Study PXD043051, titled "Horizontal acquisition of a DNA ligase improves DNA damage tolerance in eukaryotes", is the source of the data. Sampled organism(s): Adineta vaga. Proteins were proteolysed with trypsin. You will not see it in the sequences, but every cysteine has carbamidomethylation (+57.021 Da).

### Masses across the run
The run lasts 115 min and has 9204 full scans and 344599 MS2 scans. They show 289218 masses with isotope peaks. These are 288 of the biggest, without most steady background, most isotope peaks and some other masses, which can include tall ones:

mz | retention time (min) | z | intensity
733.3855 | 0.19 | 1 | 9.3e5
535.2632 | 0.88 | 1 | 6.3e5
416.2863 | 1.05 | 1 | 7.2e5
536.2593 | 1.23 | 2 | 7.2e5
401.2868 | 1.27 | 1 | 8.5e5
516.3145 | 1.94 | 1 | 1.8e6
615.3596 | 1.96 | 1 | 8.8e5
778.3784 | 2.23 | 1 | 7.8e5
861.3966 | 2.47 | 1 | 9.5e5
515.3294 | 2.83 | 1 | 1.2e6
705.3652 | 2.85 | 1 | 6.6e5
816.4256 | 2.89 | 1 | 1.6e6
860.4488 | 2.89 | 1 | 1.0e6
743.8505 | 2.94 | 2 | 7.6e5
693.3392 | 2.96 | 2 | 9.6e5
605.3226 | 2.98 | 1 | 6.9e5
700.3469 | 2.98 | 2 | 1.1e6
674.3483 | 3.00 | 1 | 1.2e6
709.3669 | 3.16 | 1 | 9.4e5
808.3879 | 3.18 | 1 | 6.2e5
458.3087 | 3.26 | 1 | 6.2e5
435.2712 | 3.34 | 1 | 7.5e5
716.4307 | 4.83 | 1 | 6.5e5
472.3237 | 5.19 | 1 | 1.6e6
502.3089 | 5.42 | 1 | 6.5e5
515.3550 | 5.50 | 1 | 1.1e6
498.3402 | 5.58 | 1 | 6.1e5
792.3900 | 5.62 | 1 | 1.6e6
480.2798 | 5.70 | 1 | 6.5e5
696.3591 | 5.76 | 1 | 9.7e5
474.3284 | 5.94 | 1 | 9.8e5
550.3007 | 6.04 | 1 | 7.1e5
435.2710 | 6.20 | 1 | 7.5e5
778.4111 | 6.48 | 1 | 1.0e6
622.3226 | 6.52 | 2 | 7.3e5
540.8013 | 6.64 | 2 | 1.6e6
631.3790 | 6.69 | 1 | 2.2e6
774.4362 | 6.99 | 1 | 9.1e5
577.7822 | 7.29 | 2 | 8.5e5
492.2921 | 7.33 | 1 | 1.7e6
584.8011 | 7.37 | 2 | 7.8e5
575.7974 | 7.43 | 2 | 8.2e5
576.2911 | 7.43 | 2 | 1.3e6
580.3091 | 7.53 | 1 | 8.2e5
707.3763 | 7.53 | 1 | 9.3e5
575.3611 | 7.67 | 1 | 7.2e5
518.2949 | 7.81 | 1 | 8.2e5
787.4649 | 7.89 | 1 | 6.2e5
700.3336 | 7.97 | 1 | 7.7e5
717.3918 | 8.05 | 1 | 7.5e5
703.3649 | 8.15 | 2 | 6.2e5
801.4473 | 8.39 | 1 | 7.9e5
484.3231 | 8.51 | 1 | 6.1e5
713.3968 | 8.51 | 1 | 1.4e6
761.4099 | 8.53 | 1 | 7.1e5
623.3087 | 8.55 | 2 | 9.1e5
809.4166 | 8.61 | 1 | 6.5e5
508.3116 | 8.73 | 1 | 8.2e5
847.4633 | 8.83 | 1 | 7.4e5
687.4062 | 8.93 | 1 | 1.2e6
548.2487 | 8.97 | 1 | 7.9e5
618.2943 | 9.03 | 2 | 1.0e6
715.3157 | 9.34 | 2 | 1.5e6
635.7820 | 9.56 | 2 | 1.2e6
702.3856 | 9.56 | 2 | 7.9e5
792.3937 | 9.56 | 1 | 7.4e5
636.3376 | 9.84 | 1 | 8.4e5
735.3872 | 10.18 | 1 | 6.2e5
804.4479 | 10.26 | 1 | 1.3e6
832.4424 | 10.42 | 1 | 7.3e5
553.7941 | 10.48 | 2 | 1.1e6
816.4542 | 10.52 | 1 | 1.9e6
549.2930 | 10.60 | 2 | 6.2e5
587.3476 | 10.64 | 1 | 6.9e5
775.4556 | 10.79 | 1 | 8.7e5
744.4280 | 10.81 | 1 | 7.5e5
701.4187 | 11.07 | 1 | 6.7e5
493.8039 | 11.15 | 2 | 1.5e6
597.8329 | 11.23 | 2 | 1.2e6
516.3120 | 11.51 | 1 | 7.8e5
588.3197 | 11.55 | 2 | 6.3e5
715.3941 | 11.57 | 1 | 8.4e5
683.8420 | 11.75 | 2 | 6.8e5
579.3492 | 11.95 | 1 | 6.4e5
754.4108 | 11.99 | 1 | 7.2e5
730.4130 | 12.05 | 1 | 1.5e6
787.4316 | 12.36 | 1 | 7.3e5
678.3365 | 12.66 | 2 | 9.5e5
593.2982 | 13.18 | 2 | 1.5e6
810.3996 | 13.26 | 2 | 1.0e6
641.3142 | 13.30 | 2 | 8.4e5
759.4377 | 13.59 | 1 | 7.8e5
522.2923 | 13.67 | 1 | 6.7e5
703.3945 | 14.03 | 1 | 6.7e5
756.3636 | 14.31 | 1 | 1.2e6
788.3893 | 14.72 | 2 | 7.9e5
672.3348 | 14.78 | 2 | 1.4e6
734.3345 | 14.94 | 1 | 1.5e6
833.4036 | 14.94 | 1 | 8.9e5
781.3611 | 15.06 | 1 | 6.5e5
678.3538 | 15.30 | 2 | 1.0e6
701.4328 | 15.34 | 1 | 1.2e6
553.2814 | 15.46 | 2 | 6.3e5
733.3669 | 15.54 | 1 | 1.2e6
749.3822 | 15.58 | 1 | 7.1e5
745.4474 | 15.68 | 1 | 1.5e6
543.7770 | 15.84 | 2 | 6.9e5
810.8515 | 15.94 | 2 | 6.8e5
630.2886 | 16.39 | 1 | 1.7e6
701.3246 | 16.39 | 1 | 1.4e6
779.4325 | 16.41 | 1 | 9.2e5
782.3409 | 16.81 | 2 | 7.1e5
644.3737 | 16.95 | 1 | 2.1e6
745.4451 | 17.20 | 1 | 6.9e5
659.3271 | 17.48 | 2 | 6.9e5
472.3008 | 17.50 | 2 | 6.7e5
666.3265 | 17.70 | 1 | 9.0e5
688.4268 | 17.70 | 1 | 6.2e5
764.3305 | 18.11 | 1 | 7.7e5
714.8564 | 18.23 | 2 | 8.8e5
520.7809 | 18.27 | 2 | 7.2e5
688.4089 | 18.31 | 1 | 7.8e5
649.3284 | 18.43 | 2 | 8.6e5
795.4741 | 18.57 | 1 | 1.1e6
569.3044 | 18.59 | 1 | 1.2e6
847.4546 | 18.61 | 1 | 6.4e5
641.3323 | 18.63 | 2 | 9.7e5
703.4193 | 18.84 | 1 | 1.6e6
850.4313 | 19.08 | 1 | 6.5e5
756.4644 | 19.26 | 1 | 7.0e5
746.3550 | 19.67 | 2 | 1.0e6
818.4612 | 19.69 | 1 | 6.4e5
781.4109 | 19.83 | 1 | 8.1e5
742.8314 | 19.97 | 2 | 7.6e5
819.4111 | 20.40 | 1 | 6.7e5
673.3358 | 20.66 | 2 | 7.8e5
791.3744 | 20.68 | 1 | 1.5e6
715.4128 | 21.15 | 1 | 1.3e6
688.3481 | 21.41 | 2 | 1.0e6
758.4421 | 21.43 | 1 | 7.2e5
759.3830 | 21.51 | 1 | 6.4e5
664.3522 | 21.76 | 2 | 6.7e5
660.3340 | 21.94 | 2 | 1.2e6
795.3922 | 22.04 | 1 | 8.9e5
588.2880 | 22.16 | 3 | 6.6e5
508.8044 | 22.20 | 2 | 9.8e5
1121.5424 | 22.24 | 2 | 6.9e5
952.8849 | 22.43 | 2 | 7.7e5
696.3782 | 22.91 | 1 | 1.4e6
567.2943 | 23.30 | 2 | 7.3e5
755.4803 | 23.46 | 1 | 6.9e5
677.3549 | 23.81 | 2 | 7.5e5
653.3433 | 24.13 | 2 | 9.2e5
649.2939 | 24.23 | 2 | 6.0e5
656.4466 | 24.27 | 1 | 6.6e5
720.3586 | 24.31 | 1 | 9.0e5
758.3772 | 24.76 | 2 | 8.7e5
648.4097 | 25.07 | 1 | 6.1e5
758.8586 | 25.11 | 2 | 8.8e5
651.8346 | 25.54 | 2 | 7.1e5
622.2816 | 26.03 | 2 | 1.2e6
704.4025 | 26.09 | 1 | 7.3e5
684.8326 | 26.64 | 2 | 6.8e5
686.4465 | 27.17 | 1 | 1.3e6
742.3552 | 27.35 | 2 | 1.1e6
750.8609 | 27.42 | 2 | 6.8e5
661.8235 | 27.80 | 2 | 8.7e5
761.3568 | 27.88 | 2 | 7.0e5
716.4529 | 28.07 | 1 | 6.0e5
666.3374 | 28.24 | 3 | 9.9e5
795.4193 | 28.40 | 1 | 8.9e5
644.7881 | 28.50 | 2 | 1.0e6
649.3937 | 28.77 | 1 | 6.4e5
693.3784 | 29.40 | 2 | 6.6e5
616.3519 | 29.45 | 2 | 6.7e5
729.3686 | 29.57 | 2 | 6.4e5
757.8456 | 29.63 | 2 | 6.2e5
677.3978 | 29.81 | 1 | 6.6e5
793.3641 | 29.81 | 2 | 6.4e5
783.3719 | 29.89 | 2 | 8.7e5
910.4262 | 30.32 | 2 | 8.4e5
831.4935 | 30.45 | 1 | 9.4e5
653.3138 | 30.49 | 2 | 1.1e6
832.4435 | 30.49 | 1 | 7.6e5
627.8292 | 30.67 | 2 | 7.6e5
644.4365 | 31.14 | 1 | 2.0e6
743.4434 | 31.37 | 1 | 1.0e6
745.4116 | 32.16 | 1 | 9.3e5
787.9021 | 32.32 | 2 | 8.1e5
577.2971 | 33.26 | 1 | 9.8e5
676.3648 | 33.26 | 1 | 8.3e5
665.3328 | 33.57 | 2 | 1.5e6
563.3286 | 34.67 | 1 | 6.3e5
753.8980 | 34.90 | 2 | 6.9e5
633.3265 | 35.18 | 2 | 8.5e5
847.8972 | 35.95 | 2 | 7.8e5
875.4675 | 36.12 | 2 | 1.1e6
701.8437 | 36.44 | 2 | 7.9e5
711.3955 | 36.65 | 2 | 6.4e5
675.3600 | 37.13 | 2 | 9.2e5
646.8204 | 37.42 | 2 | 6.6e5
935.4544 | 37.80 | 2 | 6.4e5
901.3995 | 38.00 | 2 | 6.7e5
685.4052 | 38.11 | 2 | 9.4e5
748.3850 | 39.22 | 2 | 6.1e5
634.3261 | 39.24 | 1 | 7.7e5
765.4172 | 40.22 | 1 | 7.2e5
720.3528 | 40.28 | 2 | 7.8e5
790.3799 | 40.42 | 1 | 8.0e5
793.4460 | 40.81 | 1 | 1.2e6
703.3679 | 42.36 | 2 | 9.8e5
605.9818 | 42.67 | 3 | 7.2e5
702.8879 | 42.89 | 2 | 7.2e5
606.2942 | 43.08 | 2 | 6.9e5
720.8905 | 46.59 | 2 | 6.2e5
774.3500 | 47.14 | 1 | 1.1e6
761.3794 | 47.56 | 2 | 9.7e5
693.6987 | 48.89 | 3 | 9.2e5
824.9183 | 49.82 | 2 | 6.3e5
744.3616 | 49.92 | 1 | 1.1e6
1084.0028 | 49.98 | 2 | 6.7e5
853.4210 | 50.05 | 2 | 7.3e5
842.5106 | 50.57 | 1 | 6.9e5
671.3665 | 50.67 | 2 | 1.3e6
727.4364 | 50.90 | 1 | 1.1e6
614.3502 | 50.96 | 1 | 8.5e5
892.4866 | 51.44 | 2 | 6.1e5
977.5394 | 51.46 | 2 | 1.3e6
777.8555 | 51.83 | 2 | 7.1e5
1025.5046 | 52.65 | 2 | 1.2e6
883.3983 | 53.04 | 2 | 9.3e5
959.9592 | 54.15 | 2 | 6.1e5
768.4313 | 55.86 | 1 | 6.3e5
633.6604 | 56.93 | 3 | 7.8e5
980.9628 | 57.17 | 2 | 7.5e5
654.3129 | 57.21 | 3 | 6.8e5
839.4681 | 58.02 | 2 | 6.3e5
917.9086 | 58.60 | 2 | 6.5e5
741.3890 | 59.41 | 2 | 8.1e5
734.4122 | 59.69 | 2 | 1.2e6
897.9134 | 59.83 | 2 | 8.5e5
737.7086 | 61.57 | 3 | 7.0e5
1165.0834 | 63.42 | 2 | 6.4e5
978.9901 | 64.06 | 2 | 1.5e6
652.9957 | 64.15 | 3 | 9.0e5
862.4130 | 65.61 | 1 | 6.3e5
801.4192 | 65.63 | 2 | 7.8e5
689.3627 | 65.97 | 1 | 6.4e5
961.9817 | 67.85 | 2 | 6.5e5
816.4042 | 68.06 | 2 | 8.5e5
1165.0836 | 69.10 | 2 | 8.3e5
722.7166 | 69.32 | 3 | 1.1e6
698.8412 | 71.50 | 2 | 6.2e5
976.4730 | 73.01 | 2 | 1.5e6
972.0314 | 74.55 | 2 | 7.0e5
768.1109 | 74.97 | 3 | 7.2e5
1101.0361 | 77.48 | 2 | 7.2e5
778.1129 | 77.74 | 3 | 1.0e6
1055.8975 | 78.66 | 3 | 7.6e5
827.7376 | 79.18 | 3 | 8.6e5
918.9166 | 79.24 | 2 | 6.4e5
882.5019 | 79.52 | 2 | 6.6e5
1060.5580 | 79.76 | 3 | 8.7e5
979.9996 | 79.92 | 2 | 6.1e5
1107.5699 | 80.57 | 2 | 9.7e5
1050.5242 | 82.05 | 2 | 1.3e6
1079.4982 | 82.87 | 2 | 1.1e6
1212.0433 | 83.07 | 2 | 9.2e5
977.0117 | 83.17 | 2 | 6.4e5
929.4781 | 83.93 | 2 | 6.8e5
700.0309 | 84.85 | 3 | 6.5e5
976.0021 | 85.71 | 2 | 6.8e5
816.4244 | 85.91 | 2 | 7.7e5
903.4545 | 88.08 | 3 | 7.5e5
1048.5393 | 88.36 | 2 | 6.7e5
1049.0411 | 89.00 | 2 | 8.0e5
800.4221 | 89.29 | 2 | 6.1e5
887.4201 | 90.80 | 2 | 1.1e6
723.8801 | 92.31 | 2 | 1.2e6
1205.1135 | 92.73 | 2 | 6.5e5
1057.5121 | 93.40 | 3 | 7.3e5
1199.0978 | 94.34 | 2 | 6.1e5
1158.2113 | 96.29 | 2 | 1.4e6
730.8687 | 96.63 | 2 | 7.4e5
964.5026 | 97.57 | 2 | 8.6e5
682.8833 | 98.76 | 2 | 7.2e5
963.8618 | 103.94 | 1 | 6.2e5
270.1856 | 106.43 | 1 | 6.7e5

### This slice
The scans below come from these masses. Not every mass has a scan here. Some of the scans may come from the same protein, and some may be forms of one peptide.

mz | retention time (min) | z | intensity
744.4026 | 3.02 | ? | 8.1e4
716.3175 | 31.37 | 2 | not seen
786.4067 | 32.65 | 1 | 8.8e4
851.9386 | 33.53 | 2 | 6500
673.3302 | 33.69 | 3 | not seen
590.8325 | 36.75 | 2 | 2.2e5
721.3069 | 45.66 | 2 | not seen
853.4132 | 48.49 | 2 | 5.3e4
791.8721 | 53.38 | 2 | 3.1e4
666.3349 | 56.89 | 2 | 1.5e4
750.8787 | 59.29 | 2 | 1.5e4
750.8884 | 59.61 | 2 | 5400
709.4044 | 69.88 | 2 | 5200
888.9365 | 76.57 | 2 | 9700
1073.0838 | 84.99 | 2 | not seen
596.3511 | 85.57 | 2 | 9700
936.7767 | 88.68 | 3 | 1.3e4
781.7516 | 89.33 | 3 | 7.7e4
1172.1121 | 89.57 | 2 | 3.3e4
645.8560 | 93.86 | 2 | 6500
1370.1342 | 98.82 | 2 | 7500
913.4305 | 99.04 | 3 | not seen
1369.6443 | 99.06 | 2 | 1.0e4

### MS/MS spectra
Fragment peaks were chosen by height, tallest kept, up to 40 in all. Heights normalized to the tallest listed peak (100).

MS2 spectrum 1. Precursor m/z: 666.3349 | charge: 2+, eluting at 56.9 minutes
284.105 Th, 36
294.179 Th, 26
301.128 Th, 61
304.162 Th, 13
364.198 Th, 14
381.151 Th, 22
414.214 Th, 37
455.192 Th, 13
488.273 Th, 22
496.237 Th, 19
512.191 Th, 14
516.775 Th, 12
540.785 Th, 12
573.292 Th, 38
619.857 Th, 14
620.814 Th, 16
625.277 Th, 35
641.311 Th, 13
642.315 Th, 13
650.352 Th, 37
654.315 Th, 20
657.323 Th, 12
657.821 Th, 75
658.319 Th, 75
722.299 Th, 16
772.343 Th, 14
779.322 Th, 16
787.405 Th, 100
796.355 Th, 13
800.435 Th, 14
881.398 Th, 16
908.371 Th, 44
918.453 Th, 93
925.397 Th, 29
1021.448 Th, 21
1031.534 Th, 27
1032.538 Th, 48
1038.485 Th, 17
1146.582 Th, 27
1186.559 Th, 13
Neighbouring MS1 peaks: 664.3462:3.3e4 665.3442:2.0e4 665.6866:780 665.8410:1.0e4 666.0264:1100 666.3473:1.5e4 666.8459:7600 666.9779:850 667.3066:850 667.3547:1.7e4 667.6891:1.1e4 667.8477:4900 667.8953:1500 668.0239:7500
Interpretation: WNLMHNELFK
Posterior probability: 99%
From: proline--tRNA ligase (XAT740_LOCUS37136, A0A815PX13, Adineta ricciae)
What each peak is:
- 284.105: b2-NH3+
- 294.179: y2+
- 301.128: b2+
- 381.151: HNE internal
- 414.214: b3+
- 496.237: NLMH internal
- 512.191: MHNE internal
- 573.292: y9++
- 650.352: y5+
- 657.323: prec-H2O++
- 657.821: prec-NH3++
- 658.319: prec-NH3++ isotope
- 779.322: b6-NH3+
- 787.405: y6+
- 796.355: b6+
- 908.371: b7-NH3+
- 918.453: y7+
- 925.397: b7+
- 1021.448: b8-NH3+
- 1031.534: y8+
- 1038.485: b8+

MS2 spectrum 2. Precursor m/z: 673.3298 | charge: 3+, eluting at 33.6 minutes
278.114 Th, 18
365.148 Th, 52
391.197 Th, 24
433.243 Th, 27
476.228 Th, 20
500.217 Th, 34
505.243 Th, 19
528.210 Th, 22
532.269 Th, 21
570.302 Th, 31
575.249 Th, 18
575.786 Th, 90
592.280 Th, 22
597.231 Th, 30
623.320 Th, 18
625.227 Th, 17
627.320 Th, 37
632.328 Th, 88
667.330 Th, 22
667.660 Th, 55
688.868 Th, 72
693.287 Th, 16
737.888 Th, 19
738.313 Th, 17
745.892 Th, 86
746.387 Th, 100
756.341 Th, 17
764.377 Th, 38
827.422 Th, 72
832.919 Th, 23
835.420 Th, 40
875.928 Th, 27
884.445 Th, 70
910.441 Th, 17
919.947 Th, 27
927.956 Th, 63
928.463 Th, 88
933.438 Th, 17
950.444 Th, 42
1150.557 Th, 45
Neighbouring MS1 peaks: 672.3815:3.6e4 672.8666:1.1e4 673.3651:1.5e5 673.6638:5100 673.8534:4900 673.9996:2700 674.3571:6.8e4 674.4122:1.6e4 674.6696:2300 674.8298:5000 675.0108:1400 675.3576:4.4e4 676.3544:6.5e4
Interpretation: not identified

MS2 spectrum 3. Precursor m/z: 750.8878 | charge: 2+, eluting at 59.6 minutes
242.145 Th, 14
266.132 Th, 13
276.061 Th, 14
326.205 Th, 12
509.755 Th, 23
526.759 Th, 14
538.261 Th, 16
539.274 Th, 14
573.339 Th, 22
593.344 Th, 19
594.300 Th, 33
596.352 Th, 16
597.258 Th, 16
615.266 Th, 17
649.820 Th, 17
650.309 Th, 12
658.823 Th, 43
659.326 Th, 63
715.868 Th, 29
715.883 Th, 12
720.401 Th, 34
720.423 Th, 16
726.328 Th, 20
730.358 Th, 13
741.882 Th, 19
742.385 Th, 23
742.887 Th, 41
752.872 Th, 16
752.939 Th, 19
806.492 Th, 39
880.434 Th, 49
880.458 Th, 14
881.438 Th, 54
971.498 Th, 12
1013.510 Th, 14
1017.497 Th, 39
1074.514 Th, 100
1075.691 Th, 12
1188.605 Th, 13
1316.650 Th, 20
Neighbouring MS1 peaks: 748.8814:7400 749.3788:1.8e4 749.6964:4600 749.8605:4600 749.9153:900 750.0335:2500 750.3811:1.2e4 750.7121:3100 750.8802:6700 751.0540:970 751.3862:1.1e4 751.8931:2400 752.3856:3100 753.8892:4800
Interpretation: AIELGHCFLLGDR
Posterior probability: 99%
From: proline--tRNA ligase (XAT740_LOCUS37136, A0A815PX13, Adineta ricciae)
What each peak is:
- 573.339: y5+
- 594.300: y10++
- 649.820: y11-H2O++
- 650.309: y11-NH3++
- 658.823: y11++
- 659.326: y11++ isotope
- 720.401: y6+
- 741.882: prec-H2O++
- 742.385: prec-NH3++
- 742.887: prec-NH3++ isotope
- 880.434: y7+
- 881.438: y7+ isotope
- 1017.497: y8+
- 1074.514: y9+
- 1316.650: y11+

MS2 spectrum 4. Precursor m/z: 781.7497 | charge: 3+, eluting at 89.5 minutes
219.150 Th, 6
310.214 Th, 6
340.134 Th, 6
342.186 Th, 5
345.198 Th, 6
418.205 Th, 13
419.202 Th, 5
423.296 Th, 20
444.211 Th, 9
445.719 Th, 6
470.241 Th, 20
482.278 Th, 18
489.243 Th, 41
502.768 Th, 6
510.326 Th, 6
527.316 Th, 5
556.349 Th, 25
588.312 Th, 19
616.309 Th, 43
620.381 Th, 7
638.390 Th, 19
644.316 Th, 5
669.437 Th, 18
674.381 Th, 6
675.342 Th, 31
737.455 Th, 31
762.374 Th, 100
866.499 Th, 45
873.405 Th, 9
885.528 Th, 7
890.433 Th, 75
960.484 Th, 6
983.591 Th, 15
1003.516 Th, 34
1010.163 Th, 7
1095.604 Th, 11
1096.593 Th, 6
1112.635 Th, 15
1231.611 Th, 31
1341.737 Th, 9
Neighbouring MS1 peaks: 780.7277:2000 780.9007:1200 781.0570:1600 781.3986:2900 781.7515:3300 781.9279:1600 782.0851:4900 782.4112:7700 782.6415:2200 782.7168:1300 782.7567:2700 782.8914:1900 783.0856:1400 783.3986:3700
Interpretation: FVP[Oxidation]LVIAQVEPMLQSSVANER
Posterior probability: 70%
Not ruled out: FVPLVIAQVEPM[Oxidation]LQSSVANER - 20%
From: Importin N-terminal domain-containing protein (JYZ213_LOCUS28441, A0A814YDQ4, Adineta steineri)
What each peak is for the leading candidate:
- 219.150: a2+
- 342.186: PML internal
- 418.205: y3+
- 445.719: y8++
- 470.241: PMLQ internal
- 489.243: y4+
- 510.326: P[Oxidation]LVIA internal
- 588.312: y5+
- 616.309: y11++
- 638.390: P[Oxidation]LVIAQ internal
- 675.342: y6+
- 762.374: y7+
- 873.405: y8-NH3+
- 890.433: y8+
- 983.591: b9+
- 1003.516: y9+
- 1095.604: b10-NH3+
- 1112.635: b10+
- 1231.611: y11+

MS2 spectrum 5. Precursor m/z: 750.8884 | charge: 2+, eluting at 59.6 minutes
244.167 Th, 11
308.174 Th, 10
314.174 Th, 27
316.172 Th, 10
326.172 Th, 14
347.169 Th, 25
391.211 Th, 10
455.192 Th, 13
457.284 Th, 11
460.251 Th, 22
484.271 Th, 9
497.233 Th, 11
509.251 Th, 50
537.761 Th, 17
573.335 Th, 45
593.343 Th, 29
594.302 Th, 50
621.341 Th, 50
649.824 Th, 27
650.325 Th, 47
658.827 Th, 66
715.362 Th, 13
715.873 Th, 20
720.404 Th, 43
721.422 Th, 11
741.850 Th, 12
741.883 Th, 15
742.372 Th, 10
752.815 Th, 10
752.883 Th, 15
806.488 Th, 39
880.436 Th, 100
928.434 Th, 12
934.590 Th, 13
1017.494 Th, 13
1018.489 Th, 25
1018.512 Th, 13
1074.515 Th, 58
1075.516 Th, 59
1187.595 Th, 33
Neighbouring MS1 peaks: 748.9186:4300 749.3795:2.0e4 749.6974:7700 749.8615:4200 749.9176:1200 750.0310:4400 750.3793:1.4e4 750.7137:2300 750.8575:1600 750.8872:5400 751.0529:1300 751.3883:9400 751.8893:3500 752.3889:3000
The same precursor as scan 3 and at about the same time. The peaks in common include scan 3's y5+, y6+, y7+, y8+, y9+, y10++ and y11++.
Interpretation: AIELGHCFLLGDR
Posterior probability: 99%
From: proline--tRNA ligase (XAT740_LOCUS37136, A0A815PX13, Adineta ricciae)
What each peak is:
- 308.174: LGH internal
- 314.174: b3+
- 347.169: y3+
- 460.251: y4+
- 484.271: b5+
- 509.251: y8++
- 537.761: y9++
- 573.335: y5+
- 593.343: a6+
- 594.302: y10++
- 621.341: b6+
- 649.824: y11-H2O++
- 658.827: y11++
- 715.362: y12++
- 720.404: y6+
- 741.883: prec-H2O++
- 742.372: prec-NH3++
- 880.436: y7+
- 928.434: b8+
- 1017.494: y8+
- 1074.515: y9+
- 1075.516: y9+ isotope
- 1187.595: y10+

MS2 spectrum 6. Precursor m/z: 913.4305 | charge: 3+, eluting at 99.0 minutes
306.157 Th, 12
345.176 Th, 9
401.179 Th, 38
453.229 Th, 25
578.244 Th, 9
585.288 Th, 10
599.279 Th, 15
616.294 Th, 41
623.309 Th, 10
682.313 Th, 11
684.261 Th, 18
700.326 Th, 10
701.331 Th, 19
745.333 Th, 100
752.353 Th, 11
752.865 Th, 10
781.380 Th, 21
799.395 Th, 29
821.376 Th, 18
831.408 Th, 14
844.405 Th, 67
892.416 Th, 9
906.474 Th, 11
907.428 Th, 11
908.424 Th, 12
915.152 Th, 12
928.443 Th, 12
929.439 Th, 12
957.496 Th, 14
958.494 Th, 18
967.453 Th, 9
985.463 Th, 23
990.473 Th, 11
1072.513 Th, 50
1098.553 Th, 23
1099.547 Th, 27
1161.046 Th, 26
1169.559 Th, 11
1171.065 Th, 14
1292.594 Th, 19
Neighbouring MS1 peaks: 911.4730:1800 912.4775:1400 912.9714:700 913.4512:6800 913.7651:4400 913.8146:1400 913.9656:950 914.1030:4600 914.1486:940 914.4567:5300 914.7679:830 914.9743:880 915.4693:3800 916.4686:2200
Interpretation: ASNQPTTVEGLFSNGYDLVEYFMR
Posterior probability: 99%
From: Ubiquinone biosynthesis protein (XAT740_LOCUS35142, A0A815MC96, Adineta ricciae)
What each peak is:
- 306.157: y2+
- 401.179: b4+
- 453.229: y3+
- 585.288: PTTVEG internal
- 599.279: b6+
- 616.294: y4+
- 682.313: b7-H2O+
- 700.326: b7+
- 745.333: y5+
- 781.380: b8-H2O+
- 799.395: b8+
- 844.405: y6+
- 907.428: prec-H2O+++
- 928.443: b9+
- 929.439: b9+ isotope
- 957.496: y7+
- 967.453: b10-H2O+
- 985.463: b10+
- 1072.513: y8+
- 1098.553: b11+
- 1099.547: b11+ isotope
- 1161.046: y20-NH3++
- 1169.559: y20++
- 1292.594: y10+

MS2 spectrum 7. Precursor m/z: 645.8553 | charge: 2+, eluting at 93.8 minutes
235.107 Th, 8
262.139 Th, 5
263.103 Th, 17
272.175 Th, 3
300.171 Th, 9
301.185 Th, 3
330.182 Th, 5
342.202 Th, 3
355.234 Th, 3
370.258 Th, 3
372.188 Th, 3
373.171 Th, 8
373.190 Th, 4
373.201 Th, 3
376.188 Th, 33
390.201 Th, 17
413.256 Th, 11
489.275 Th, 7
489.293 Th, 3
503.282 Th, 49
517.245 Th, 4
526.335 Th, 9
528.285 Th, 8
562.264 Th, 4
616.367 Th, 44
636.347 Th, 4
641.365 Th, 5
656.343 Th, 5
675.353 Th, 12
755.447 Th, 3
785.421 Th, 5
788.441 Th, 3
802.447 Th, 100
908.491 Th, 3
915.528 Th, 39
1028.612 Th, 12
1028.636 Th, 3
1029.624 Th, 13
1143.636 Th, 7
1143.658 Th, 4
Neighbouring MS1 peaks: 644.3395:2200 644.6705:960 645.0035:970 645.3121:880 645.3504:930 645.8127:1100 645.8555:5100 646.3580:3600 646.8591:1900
Interpretation: FDLLWIIQDK
Posterior probability: 99%
From: DNA replication licensing factor MCM7 (MCM7, A0A814Q7M3, Adineta ricciae)
What each peak is:
- 235.107: a2+
- 262.139: y2+
- 263.103: b2+
- 300.171: y5-NH3++
- 342.202: DLL internal
- 355.234: IIQ internal
- 372.188: y3-H2O+
- 373.171: y3-NH3+
- 376.188: b3+
- 390.201: y3+
- 413.256: LLW internal
- 489.275: b4+
- 503.282: y4+
- 528.285: DLLW internal
- 616.367: y5+
- 675.353: b5+
- 785.421: y6-NH3+
- 788.441: b6+
- 802.447: y6+
- 915.528: y7+
- 1028.612: y8+
- 1029.624: y8+ isotope
- 1143.636: y9+

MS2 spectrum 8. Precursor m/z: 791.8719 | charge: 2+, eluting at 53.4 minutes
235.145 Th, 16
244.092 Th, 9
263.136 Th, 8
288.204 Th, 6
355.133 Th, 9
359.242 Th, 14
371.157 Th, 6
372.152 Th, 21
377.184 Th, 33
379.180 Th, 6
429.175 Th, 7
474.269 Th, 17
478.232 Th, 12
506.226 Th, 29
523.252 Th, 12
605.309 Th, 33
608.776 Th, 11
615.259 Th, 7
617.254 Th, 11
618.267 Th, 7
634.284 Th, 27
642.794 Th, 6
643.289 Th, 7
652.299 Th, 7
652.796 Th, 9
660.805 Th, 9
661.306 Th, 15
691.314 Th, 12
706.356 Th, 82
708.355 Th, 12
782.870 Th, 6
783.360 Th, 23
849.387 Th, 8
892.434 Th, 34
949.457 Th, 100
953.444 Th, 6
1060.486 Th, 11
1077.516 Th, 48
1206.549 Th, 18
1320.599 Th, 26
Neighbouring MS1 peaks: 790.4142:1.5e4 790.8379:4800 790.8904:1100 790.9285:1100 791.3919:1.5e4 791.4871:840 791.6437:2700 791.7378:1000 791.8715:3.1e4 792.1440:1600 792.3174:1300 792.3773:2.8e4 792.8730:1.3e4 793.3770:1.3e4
Interpretation: YVNEQGWTMDAIR
Posterior probability: 99%
From: Ubiquinone biosynthesis protein (XAT740_LOCUS35142, A0A815MC96, Adineta ricciae)
What each peak is:
- 235.145: a2+
- 244.092: NE internal
- 263.136: b2+
- 288.204: y2+
- 359.242: y3+
- 372.152: NEQ internal
- 377.184: b3+
- 429.175: NEQG internal
- 474.269: y4+
- 478.232: a4+
- 506.226: b4+
- 605.309: y5+
- 617.254: b5-NH3+
- 634.284: b5+
- 660.805: y11++
- 661.306: y11++ isotope
- 706.356: y6+
- 782.870: prec-H2O++
- 783.360: prec-NH3++
- 892.434: y7+
- 949.457: y8+
- 1060.486: y9-NH3+
- 1077.516: y9+
- 1206.549: y10+
- 1320.599: y11+

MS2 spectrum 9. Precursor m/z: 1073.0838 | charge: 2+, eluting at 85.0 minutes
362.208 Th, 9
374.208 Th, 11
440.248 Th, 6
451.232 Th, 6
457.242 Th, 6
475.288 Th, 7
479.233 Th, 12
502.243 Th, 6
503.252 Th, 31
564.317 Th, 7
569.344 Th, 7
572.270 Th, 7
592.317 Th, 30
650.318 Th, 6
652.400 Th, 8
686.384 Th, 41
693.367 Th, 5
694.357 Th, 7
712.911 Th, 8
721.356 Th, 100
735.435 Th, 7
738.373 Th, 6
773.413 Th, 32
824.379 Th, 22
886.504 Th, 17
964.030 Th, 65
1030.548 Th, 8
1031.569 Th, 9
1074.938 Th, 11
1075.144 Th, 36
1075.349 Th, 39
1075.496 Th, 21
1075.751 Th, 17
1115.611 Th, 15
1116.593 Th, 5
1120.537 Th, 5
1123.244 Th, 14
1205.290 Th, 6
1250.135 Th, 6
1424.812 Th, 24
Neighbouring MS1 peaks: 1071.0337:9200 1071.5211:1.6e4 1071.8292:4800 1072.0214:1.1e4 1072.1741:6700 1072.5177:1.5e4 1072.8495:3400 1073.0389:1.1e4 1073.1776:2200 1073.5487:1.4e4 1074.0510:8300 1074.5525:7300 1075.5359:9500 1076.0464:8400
Interpretation: FAPYLEPVITQLSPNLSQK
Posterior probability: 99%
From: Importin N-terminal domain-containing protein (JYZ213_LOCUS28441, A0A814YDQ4, Adineta steineri)
What each peak is:
- 362.208: y3+
- 374.208: PYL internal
- 451.232: a4+
- 475.288: y4+
- 479.233: b4+
- 503.252: PYLE internal
- 564.317: a5+
- 592.317: b5+
- 652.400: PVITQL internal
- 686.384: y6+
- 693.367: a6+
- 712.911: y13++
- 721.356: b6+
- 773.413: y7+
- 886.504: y8+
- 964.030: y17++
- 1030.548: b9+
- 1115.611: y10+
- 1424.812: y13+

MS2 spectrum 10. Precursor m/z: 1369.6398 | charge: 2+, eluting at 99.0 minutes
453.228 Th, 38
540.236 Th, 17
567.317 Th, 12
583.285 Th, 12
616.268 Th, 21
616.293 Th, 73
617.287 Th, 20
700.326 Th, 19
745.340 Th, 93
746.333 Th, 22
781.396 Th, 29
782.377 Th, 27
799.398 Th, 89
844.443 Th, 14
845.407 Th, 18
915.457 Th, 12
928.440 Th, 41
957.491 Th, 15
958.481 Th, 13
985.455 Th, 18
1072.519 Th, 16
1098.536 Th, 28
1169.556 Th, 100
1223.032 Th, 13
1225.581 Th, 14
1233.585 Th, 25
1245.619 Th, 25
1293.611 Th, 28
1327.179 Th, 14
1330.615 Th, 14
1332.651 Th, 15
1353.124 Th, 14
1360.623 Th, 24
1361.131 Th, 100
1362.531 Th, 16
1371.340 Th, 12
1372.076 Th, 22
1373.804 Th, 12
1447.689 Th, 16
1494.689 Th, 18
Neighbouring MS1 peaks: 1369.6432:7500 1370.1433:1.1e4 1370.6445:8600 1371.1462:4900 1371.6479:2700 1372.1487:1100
The same neutral mass as scan 6, at another charge and at about the same time. Recurring here: that scan's b10+, b11+, y3+, y4+, y5+, y7+, y8+ and y20++.
Interpretation: ASNQPTTVEGLFSNGYDLVEYFMR
Posterior probability: 99%
From: Ubiquinone biosynthesis protein (XAT740_LOCUS35142, A0A815MC96, Adineta ricciae)
What each peak is:
- 453.228: y3+
- 616.293: y4+
- 700.326: b7+
- 745.340: y5+
- 781.396: b8-H2O+
- 782.377: b8-NH3+
- 799.398: b8+
- 928.440: b9+
- 957.491: y7+
- 985.455: b10+
- 1072.519: y8+
- 1098.536: b11+
- 1169.556: y20++
- 1233.585: y21++
- 1245.619: b12+
- 1332.651: b13+
- 1360.623: prec-H2O++
- 1361.131: prec-NH3++

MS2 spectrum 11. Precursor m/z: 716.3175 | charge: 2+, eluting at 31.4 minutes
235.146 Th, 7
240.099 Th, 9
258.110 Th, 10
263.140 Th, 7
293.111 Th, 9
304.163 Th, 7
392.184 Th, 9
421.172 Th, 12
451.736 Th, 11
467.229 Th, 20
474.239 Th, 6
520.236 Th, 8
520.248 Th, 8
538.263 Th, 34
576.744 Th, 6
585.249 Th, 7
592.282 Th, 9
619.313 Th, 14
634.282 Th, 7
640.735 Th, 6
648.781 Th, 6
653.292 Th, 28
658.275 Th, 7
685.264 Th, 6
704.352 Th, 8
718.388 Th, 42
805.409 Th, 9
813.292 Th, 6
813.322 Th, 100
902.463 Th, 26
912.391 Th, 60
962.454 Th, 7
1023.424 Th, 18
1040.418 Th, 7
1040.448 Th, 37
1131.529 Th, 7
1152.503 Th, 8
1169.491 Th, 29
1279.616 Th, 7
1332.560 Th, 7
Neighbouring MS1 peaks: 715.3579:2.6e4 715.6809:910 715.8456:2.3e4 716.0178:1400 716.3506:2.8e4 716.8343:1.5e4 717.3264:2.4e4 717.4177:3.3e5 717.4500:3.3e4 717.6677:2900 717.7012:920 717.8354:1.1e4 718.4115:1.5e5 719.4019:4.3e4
Interpretation: VYEQVCDAYER
Posterior probability: 99%
From: proline--tRNA ligase (XAT740_LOCUS37136, A0A815PX13, Adineta ricciae)
What each peak is:
- 235.146: a2+
- 240.099: EQ-H2O internal
- 258.110: EQ internal
- 263.140: b2+
- 304.163: y2+
- 392.184: b3+
- 421.172: YEQ internal
- 467.229: y3+
- 520.236: b4+
- 520.248: y4-H2O+
- 538.263: y4+
- 576.744: y9-NH3++
- 585.249: y9++
- 619.313: b5+
- 653.292: y5+
- 658.275: y10-NH3++
- 813.322: y6+
- 912.391: y7+
- 1023.424: y8-NH3+
- 1040.448: y8+
- 1169.491: y9+
- 1332.560: y10+

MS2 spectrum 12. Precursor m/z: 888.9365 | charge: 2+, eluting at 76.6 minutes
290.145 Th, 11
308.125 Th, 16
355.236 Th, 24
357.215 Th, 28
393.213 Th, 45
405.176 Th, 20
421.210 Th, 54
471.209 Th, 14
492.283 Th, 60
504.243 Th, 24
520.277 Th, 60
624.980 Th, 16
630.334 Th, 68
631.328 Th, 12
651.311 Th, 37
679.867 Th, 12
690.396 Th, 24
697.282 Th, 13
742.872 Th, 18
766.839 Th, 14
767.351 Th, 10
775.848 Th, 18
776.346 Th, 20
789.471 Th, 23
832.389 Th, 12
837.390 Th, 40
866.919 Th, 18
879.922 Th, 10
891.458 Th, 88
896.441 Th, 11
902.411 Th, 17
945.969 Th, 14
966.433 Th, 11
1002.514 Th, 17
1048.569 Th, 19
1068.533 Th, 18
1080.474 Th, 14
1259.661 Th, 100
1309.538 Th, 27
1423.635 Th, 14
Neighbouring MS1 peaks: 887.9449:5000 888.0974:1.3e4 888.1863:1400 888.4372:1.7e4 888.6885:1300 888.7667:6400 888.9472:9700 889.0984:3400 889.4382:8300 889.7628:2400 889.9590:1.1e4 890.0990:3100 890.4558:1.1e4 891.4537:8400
Interpretation: LLQLDNNEWFVDDR
Posterior probability: 99%
From: proline--tRNA ligase (XAT740_LOCUS37136, A0A815PX13, Adineta ricciae)
What each peak is:
- 290.145: y2+
- 355.236: b3+
- 405.176: y3+
- 504.243: y4+
- 651.311: y5+
- 766.839: y12-H2O++
- 775.848: y12++
- 776.346: y12++ isotope
- 832.389: y13++
- 837.390: y6+
- 879.922: prec-H2O++
- 966.433: y7+
- 1080.474: y8+
- 1309.538: y10+

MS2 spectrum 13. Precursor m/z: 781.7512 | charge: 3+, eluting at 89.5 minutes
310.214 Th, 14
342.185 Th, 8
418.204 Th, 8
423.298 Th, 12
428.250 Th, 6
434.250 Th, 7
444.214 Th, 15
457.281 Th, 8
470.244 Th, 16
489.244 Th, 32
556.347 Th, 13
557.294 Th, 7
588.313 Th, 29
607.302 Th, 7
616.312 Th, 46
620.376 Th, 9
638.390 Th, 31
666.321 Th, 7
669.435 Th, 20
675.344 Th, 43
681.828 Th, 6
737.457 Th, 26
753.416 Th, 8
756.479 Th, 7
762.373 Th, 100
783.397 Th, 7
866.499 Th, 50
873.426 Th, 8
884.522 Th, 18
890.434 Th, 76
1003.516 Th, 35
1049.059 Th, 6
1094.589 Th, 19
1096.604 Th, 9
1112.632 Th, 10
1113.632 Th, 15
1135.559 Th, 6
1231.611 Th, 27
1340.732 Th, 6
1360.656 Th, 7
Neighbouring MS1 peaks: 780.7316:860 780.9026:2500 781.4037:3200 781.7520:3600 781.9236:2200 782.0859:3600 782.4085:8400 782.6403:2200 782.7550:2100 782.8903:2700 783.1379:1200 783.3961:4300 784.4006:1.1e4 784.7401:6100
Interpretation: FVPLVIAQVEPM[Oxidation]LQSSVANER
Posterior probability: 65%
Not ruled out: FVP[Oxidation]LVIAQVEPMLQSSVANER - 35%
From: Importin N-terminal domain-containing protein (JYZ213_LOCUS28441, A0A814YDQ4, Adineta steineri)
What each peak is for the leading candidate:
- 310.214: VPL internal
- 418.204: y3+
- 423.298: PLVI internal
- 457.281: b4+
- 489.244: y4+
- 556.347: b5+
- 588.313: y5+
- 669.435: b6+
- 675.344: y6+
- 762.373: y7+
- 890.434: y8+
- 1003.516: y9+
- 1049.059: y19++
- 1340.732: b12+

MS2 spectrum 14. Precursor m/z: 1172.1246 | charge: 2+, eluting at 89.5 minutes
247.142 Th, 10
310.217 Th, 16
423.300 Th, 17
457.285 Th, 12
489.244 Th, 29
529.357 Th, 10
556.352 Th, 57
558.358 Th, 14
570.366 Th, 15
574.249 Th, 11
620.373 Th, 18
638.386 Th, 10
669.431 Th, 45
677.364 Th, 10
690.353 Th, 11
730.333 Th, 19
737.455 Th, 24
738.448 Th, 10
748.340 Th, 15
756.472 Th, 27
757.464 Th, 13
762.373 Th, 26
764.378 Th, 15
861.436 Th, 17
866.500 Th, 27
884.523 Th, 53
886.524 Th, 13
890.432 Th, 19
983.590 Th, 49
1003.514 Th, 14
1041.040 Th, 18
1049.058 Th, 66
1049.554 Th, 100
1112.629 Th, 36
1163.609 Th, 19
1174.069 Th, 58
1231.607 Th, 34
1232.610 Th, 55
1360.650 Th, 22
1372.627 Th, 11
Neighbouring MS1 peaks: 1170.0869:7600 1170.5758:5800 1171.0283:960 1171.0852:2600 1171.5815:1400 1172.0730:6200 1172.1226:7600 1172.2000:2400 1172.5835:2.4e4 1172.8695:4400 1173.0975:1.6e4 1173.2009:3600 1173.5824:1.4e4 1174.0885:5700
Interpretation: FVP[Oxidation]LVIAQVEPMLQSSVANER
Posterior probability: 55%
Not ruled out: FVPLVIAQVEPM[Oxidation]LQSSVANER - 30%
From: Importin N-terminal domain-containing protein (JYZ213_LOCUS28441, A0A814YDQ4, Adineta steineri)
What each peak is for the leading candidate:
- 247.142: b2+
- 489.244: y4+
- 638.386: P[Oxidation]LVIAQ internal
- 738.448: b7-H2O+
- 762.373: y7+
- 884.523: b8+
- 890.432: y8+
- 983.590: b9+
- 1003.514: y9+
- 1049.058: y19++
- 1049.554: y19++ isotope
- 1112.629: b10+
- 1163.609: prec-NH3++
- 1231.607: y11+
- 1360.650: y12+

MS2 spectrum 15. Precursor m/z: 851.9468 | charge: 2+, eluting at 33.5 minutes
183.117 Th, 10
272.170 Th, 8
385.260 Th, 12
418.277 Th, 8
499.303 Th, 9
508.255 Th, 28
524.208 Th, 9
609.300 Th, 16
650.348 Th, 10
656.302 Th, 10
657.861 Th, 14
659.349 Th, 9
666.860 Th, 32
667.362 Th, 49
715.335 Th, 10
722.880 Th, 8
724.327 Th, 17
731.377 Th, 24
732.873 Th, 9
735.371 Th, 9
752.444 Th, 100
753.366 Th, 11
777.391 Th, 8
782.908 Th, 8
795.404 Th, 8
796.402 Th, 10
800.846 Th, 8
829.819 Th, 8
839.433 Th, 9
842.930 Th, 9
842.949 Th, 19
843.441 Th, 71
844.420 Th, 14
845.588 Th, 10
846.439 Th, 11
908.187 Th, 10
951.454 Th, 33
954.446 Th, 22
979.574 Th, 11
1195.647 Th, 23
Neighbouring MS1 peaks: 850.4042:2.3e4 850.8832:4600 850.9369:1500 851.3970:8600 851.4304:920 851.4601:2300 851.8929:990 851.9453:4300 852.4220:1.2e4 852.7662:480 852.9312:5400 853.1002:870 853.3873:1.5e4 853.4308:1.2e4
Interpretation: IQEHTDQVPVGNIPR
Posterior probability: 99%
From: DNA replication licensing factor MCM7 (MCM7, A0A814Q7M3, Adineta ricciae)
What each peak is:
- 272.170: y2+
- 385.260: y3+
- 499.303: y4+
- 508.255: b4+
- 609.300: b5+
- 657.861: y12-H2O++
- 666.860: y12++
- 667.362: y12++ isotope
- 724.327: b6+
- 731.377: y13++
- 752.444: y7+
- 795.404: y14++
- 842.949: prec-H2O++
- 843.441: prec-NH3++
- 951.454: b8+
- 979.574: y9+
- 1195.647: y11+

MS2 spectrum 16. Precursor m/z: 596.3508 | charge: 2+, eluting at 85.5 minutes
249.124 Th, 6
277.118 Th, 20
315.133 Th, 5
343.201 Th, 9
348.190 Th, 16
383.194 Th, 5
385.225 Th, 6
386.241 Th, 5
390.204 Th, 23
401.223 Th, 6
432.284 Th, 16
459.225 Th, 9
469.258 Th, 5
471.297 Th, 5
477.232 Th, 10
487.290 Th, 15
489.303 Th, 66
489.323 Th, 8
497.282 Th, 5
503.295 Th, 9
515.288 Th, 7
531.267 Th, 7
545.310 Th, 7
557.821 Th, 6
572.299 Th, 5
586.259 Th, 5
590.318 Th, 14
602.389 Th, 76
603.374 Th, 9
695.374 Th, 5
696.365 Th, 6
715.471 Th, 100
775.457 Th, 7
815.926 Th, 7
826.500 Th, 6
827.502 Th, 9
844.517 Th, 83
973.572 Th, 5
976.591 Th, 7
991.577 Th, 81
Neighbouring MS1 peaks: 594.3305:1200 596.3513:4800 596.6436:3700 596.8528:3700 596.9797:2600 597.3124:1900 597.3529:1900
Interpretation: SLFELIGTIAK
Posterior probability: 99%
From: Importin N-terminal domain-containing protein (JYZ213_LOCUS28441, A0A814YDQ4, Adineta steineri)
What each peak is:
- 249.124: FE-CO internal
- 277.118: FE internal
- 348.190: b3+
- 390.204: LFE internal
- 432.284: y4+
- 459.225: b4-H2O+
- 471.297: y5-H2O+
- 477.232: b4+
- 487.290: y9-H2O++
- 489.303: y5+
- 572.299: b5-H2O+
- 590.318: b5+
- 602.389: y6+
- 715.471: y7+
- 826.500: y8-H2O+
- 827.502: y8-NH3+
- 844.517: y8+
- 973.572: y9-H2O+
- 991.577: y9+

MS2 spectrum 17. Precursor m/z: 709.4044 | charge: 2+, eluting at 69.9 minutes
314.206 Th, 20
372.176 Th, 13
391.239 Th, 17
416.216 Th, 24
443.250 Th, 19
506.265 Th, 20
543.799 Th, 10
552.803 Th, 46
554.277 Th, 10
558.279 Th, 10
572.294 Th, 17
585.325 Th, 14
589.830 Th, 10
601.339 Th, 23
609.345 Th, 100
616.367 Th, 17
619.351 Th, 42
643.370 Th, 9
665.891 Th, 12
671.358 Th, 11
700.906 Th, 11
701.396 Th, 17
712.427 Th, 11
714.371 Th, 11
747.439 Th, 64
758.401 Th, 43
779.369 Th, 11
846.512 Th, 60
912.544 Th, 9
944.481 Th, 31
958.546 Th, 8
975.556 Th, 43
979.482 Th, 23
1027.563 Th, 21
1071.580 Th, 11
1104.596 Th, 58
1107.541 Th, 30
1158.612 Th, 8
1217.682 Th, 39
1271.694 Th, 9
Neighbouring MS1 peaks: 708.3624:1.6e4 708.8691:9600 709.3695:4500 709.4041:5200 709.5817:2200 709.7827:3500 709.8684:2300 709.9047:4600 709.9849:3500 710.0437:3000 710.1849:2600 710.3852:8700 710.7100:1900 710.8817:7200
Interpretation: SILEEVKLDMLK
Posterior probability: 99%
From: Importin N-terminal domain-containing protein (JYZ213_LOCUS28441, A0A814YDQ4, Adineta steineri)
What each peak is:
- 314.206: b3+
- 372.176: LEE internal
- 391.239: y3+
- 443.250: b4+
- 506.265: y4+
- 543.799: y9-H2O++
- 552.803: y9++
- 554.277: b5-H2O+
- 572.294: b5+
- 601.339: y5-H2O+
- 609.345: y10++
- 619.351: y5+
- 643.370: a6+
- 665.891: y11++
- 671.358: b6+
- 747.439: y6+
- 846.512: y7+
- 912.544: b8+
- 975.556: y8+
- 1027.563: b9+
- 1104.596: y9+
- 1158.612: b10+
- 1217.682: y10+
- 1271.694: b11+

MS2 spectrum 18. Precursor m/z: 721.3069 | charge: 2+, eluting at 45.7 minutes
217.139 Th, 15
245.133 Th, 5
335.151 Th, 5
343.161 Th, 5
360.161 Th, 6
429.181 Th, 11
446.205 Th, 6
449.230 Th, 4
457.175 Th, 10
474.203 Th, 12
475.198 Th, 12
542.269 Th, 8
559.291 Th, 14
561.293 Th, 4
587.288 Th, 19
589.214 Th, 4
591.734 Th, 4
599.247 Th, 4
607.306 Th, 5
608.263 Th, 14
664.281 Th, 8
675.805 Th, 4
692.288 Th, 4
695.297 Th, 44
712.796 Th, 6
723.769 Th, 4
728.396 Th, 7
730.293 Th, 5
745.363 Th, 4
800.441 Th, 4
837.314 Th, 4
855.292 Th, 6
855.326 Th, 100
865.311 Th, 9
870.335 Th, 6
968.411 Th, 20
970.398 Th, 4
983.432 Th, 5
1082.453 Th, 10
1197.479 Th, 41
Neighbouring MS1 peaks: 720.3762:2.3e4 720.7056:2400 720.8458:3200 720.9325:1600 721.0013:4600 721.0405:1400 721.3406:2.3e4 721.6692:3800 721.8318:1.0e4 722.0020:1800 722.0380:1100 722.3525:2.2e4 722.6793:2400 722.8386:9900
Interpretation: MIDNICSCLCR
Posterior probability: 99%
From: Importin N-terminal domain-containing protein (JYZ213_LOCUS28441, A0A814YDQ4, Adineta steineri)
What each peak is:
- 217.139: a2+
- 245.133: b2+
- 335.151: y2+
- 343.161: IDN internal
- 360.161: b3+
- 446.205: a4+
- 457.175: b4-NH3+
- 474.203: b4+
- 475.198: NICS internal
- 559.291: a5+
- 587.288: b5+
- 599.247: y9++
- 608.263: y4+
- 695.297: y5+
- 712.796: prec-NH3++
- 730.293: b6-NH3+
- 837.314: y6-H2O+
- 855.326: y6+
- 968.411: y7+
- 1082.453: y8+
- 1197.479: y9+

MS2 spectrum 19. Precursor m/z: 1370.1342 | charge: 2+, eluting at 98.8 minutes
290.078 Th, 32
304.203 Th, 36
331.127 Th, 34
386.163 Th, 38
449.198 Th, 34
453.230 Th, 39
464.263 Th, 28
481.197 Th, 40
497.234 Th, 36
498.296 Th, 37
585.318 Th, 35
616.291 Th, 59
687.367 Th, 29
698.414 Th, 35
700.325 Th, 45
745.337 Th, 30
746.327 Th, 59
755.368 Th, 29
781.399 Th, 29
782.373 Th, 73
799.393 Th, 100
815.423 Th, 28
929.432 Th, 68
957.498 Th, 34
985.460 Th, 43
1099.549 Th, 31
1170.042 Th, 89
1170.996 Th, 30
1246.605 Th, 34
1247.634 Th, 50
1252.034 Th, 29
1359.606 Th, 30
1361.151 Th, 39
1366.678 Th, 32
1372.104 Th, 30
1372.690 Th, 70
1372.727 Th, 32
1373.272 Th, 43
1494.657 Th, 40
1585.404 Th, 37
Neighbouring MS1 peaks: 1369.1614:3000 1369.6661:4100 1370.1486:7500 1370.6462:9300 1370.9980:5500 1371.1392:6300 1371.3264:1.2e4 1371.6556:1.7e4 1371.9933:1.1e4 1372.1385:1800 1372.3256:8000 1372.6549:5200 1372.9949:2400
Relative to scan 6, this peptide measures about 0.98 Da heavier. Recurring here: scan 6's b7+, b8+, b10+, y3+, y4+, y5+ and y7+. Shifted by that mass, divided by the ion's charge: scan 6's y20++ to 1170.042.
Interpretation: ASNQPTTVEGLFSN[Deamidated]GYDLVEYFMR
Posterior probability: 70%
From: Ubiquinone biosynthesis protein (XAT740_LOCUS35142, A0A815MC96, Adineta ricciae), if the peptide is right
What each peak is:
- 453.230: y3+
- 481.197: b5-NH3+
- 616.291: y4+
- 700.325: b7+
- 745.337: y5+
- 782.373: b8-NH3+
- 799.393: b8+
- 957.498: y7+
- 985.460: b10+
- 1170.042: y20++
- 1494.657: y12+

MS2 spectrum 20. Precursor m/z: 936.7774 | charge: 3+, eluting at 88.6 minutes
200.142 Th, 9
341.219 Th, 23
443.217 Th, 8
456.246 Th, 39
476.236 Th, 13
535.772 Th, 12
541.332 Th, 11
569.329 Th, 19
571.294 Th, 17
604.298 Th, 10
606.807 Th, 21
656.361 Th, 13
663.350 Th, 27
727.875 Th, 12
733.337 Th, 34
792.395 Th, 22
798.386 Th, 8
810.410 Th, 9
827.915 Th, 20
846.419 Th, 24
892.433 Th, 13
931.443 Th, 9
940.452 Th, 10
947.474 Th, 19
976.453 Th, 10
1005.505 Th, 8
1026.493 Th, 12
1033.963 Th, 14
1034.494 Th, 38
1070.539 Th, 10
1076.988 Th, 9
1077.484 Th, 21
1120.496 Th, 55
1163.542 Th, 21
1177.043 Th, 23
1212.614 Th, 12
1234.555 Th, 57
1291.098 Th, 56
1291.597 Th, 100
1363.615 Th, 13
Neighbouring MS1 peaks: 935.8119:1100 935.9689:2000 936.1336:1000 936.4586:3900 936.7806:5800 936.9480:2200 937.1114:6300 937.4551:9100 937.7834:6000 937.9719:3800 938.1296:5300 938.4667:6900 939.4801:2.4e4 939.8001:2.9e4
Interpretation: none found

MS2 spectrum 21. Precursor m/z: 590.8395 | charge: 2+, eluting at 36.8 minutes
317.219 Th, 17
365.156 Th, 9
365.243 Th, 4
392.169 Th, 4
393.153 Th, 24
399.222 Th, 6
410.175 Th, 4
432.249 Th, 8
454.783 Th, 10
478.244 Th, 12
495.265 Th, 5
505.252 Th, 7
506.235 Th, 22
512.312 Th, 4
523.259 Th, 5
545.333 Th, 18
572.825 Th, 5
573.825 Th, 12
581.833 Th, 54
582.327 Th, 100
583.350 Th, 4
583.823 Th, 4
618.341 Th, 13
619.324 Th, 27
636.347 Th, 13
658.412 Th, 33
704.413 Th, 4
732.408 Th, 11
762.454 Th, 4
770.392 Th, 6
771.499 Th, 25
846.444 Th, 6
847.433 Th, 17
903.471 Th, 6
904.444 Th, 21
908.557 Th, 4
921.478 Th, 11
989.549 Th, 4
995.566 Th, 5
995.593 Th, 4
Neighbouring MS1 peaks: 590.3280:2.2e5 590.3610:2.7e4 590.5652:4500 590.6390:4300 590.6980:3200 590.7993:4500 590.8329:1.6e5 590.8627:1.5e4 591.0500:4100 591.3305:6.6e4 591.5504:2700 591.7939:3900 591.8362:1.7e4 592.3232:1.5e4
Interpretation: QGSHLLIDGLK
Posterior probability: 99%
From: Ubiquinone biosynthesis protein (XAT740_LOCUS35142, A0A815MC96, Adineta ricciae)
What each peak is:
- 317.219: y3+
- 392.169: b4-H2O+
- 393.153: b4-NH3+
- 399.222: LIDG internal
- 410.175: b4+
- 432.249: y4+
- 454.783: y8++
- 495.265: a5+
- 505.252: b5-H2O+
- 506.235: b5-NH3+
- 523.259: b5+
- 545.333: y5+
- 581.833: prec-H2O++
- 582.327: prec-NH3++
- 618.341: b6-H2O+
- 619.324: b6-NH3+
- 636.347: b6+
- 658.412: y6+
- 732.408: b7-NH3+
- 771.499: y7+
- 846.444: b8-H2O+
- 847.433: b8-NH3+
- 903.471: b9-H2O+
- 904.444: b9-NH3+
- 908.557: y8+
- 921.478: b9+
- 995.593: y9+

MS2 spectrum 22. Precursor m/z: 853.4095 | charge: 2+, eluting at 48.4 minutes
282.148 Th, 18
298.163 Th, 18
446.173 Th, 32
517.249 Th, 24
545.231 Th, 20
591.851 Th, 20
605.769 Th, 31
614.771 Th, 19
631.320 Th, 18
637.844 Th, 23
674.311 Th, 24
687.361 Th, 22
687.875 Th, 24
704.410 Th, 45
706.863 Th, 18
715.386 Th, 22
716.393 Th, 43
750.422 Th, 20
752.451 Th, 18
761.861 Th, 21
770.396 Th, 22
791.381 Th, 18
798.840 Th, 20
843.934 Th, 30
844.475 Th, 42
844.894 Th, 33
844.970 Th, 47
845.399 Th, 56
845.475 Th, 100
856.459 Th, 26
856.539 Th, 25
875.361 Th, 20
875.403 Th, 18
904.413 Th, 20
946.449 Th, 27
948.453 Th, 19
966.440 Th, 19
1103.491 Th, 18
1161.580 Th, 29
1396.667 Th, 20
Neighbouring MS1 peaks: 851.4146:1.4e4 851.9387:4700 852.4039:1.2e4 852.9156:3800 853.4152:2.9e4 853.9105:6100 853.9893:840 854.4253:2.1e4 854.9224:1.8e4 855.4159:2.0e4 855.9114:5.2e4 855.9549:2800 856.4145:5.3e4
Interpretation: CGDLVSKDDIDEALR
Posterior probability: 99%
From: a variant or close relative of DNA replication licensing factor MCM7 (MCM7, A0A814Q7M3, Adineta ricciae)
What each peak is:
- 446.173: b4+
- 545.231: b5+
- 687.361: y12++
- 716.393: y6+
- 844.894: prec-NH3++
- 845.399: prec-NH3++ isotope
- 875.403: b8+
- 946.449: y8+
- 1103.491: b10+
- 1161.580: y10+

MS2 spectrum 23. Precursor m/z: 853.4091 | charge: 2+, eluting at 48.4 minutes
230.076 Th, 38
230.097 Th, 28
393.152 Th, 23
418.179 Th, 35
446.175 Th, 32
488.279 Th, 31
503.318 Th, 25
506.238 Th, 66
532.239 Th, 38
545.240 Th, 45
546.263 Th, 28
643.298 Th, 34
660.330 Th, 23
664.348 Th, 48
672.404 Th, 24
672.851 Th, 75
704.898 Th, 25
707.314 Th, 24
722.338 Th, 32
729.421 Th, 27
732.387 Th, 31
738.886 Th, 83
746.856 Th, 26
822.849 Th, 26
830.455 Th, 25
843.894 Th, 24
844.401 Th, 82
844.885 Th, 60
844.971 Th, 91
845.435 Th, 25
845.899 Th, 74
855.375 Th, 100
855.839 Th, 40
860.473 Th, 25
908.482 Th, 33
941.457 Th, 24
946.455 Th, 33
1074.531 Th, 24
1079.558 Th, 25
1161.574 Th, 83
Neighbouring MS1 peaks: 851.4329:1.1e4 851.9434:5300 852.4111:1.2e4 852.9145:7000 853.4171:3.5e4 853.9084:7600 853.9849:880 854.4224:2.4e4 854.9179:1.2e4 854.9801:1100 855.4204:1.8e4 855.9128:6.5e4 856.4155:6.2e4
Same precursor as scan 22 and at about the same time. The peaks in common include scan 22's b4+, b5+, y8+ and y10+.
Interpretation: CGDLVSKDDIDEALR
Posterior probability: 90%
From: a variant or close relative of DNA replication licensing factor MCM7 (MCM7, A0A814Q7M3, Adineta ricciae)
What each peak is:
- 446.175: b4+
- 488.279: y4+
- 545.240: b5+
- 844.401: prec-H2O++
- 844.885: prec-NH3++
- 946.455: y8+
- 1074.531: y9+
- 1161.574: y10+

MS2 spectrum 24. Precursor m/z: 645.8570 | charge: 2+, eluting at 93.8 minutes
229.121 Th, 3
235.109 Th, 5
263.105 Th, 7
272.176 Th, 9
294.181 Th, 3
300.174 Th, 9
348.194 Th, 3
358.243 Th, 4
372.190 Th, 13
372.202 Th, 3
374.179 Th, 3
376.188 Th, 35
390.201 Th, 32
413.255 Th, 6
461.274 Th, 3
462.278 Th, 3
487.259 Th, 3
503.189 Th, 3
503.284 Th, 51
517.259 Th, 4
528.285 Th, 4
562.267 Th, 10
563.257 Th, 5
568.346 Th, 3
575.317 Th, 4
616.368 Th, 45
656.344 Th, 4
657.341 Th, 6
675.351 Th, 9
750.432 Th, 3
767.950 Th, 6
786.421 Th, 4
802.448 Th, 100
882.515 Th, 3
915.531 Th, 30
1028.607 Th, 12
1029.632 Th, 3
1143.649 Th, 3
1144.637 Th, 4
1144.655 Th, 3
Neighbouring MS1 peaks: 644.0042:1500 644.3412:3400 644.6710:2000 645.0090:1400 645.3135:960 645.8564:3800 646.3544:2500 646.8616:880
The same precursor as scan 7 and at about the same time. Recurring here: that scan's b5+, y3+, y4+, y5+, y6+, y7+, y8+ and y9+.
Interpretation: FDLLWIIQDK
Posterior probability: 99%
From: DNA replication licensing factor MCM7 (MCM7, A0A814Q7M3, Adineta ricciae)
What each peak is:
- 229.121: DL internal
- 235.109: a2+
- 263.105: b2+
- 300.174: y5-NH3++
- 348.194: a3+
- 372.190: y3-H2O+
- 376.188: b3+
- 390.201: y3+
- 413.255: LLW internal
- 503.284: y4+
- 528.285: DLLW internal
- 616.368: y5+
- 657.341: b5-H2O+
- 675.351: b5+
- 802.448: y6+
- 915.531: y7+
- 1028.607: y8+
- 1143.649: y9+
- 1144.655: y9+ isotope

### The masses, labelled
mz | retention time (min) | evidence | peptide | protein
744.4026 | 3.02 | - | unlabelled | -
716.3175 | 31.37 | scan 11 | VYEQVCDAYER | proline--tRNA ligase (A0A815PX13)
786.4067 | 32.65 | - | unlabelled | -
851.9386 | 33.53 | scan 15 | IQEHTDQVPVGNIPR | MCM7
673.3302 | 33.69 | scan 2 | unlabelled | -
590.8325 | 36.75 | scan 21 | QGSHLLIDGLK | Ubiquinone biosynthesis protein (A0A815MC96)
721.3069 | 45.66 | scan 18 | MIDNICSCLCR | Importin N-terminal domain-containing protein (A0A814YDQ4)
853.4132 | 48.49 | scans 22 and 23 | CGDLVSKDDIDEALR | a variant or close relative of MCM7
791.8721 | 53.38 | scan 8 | YVNEQGWTMDAIR | Ubiquinone biosynthesis protein (A0A815MC96)
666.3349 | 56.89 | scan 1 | WNLMHNELFK | proline--tRNA ligase (A0A815PX13)
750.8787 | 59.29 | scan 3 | AIELGHCFLLGDR | proline--tRNA ligase (A0A815PX13)
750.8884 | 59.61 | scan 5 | AIELGHCFLLGDR | proline--tRNA ligase (A0A815PX13)
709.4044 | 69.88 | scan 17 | SILEEVKLDMLK | Importin N-terminal domain-containing protein (A0A814YDQ4)
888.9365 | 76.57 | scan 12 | LLQLDNNEWFVDDR | proline--tRNA ligase (A0A815PX13)
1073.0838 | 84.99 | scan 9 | FAPYLEPVITQLSPNLSQK | Importin N-terminal domain-containing protein (A0A814YDQ4)
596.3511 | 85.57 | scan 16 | SLFELIGTIAK | Importin N-terminal domain-containing protein (A0A814YDQ4)
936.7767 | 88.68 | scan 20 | unlabelled | -
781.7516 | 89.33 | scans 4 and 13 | FVP[Oxidation]LVIAQVEPMLQSSVANER (site uncertain) | Importin N-terminal domain-containing protein (A0A814YDQ4)
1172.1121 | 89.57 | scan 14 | FVP[Oxidation]LVIAQVEPMLQSSVANER (site uncertain) | Importin N-terminal domain-containing protein (A0A814YDQ4)
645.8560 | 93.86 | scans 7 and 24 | FDLLWIIQDK | MCM7
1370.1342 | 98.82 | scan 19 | ASNQPTTVEGLFSN[Deamidated]GYDLVEYFMR (uncertain) | Ubiquinone biosynthesis protein (A0A815MC96), if the peptide is right
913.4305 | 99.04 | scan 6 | ASNQPTTVEGLFSNGYDLVEYFMR | Ubiquinone biosynthesis protein (A0A815MC96)
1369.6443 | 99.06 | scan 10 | ASNQPTTVEGLFSNGYDLVEYFMR | Ubiquinone biosynthesis protein (A0A815MC96)

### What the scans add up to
- Scans 1, 3, 5, 11 and 12: 4 peptides of proline--tRNA ligase (XAT740_LOCUS37136, A0A815PX13, Adineta ricciae). These scans cover residues 97-106, 203-213, 278-290 and 373-386 of its 449 residues.
- Scans 4, 9, 13, 14, 16, 17 and 18: 5 peptides of Importin N-terminal domain-containing protein (JYZ213_LOCUS28441, A0A814YDQ4, Adineta steineri). These scans cover residues 99-109, 402-422, 570-588, 851-862 and 1043-1053 of its 1167 residues.
- Scans 6, 8, 10 and 21: 3 peptides of Ubiquinone biosynthesis protein (XAT740_LOCUS35142, A0A815MC96, Adineta ricciae). These scans cover residues 287-299, 304-327 and 347-357 of its 485 residues. Scan 19 may belong here too.
- Scans 7, 15, 22, 23 and 24: 3 peptides of DNA replication licensing factor MCM7 (MCM7, A0A814Q7M3, Adineta ricciae) or of its close relatives.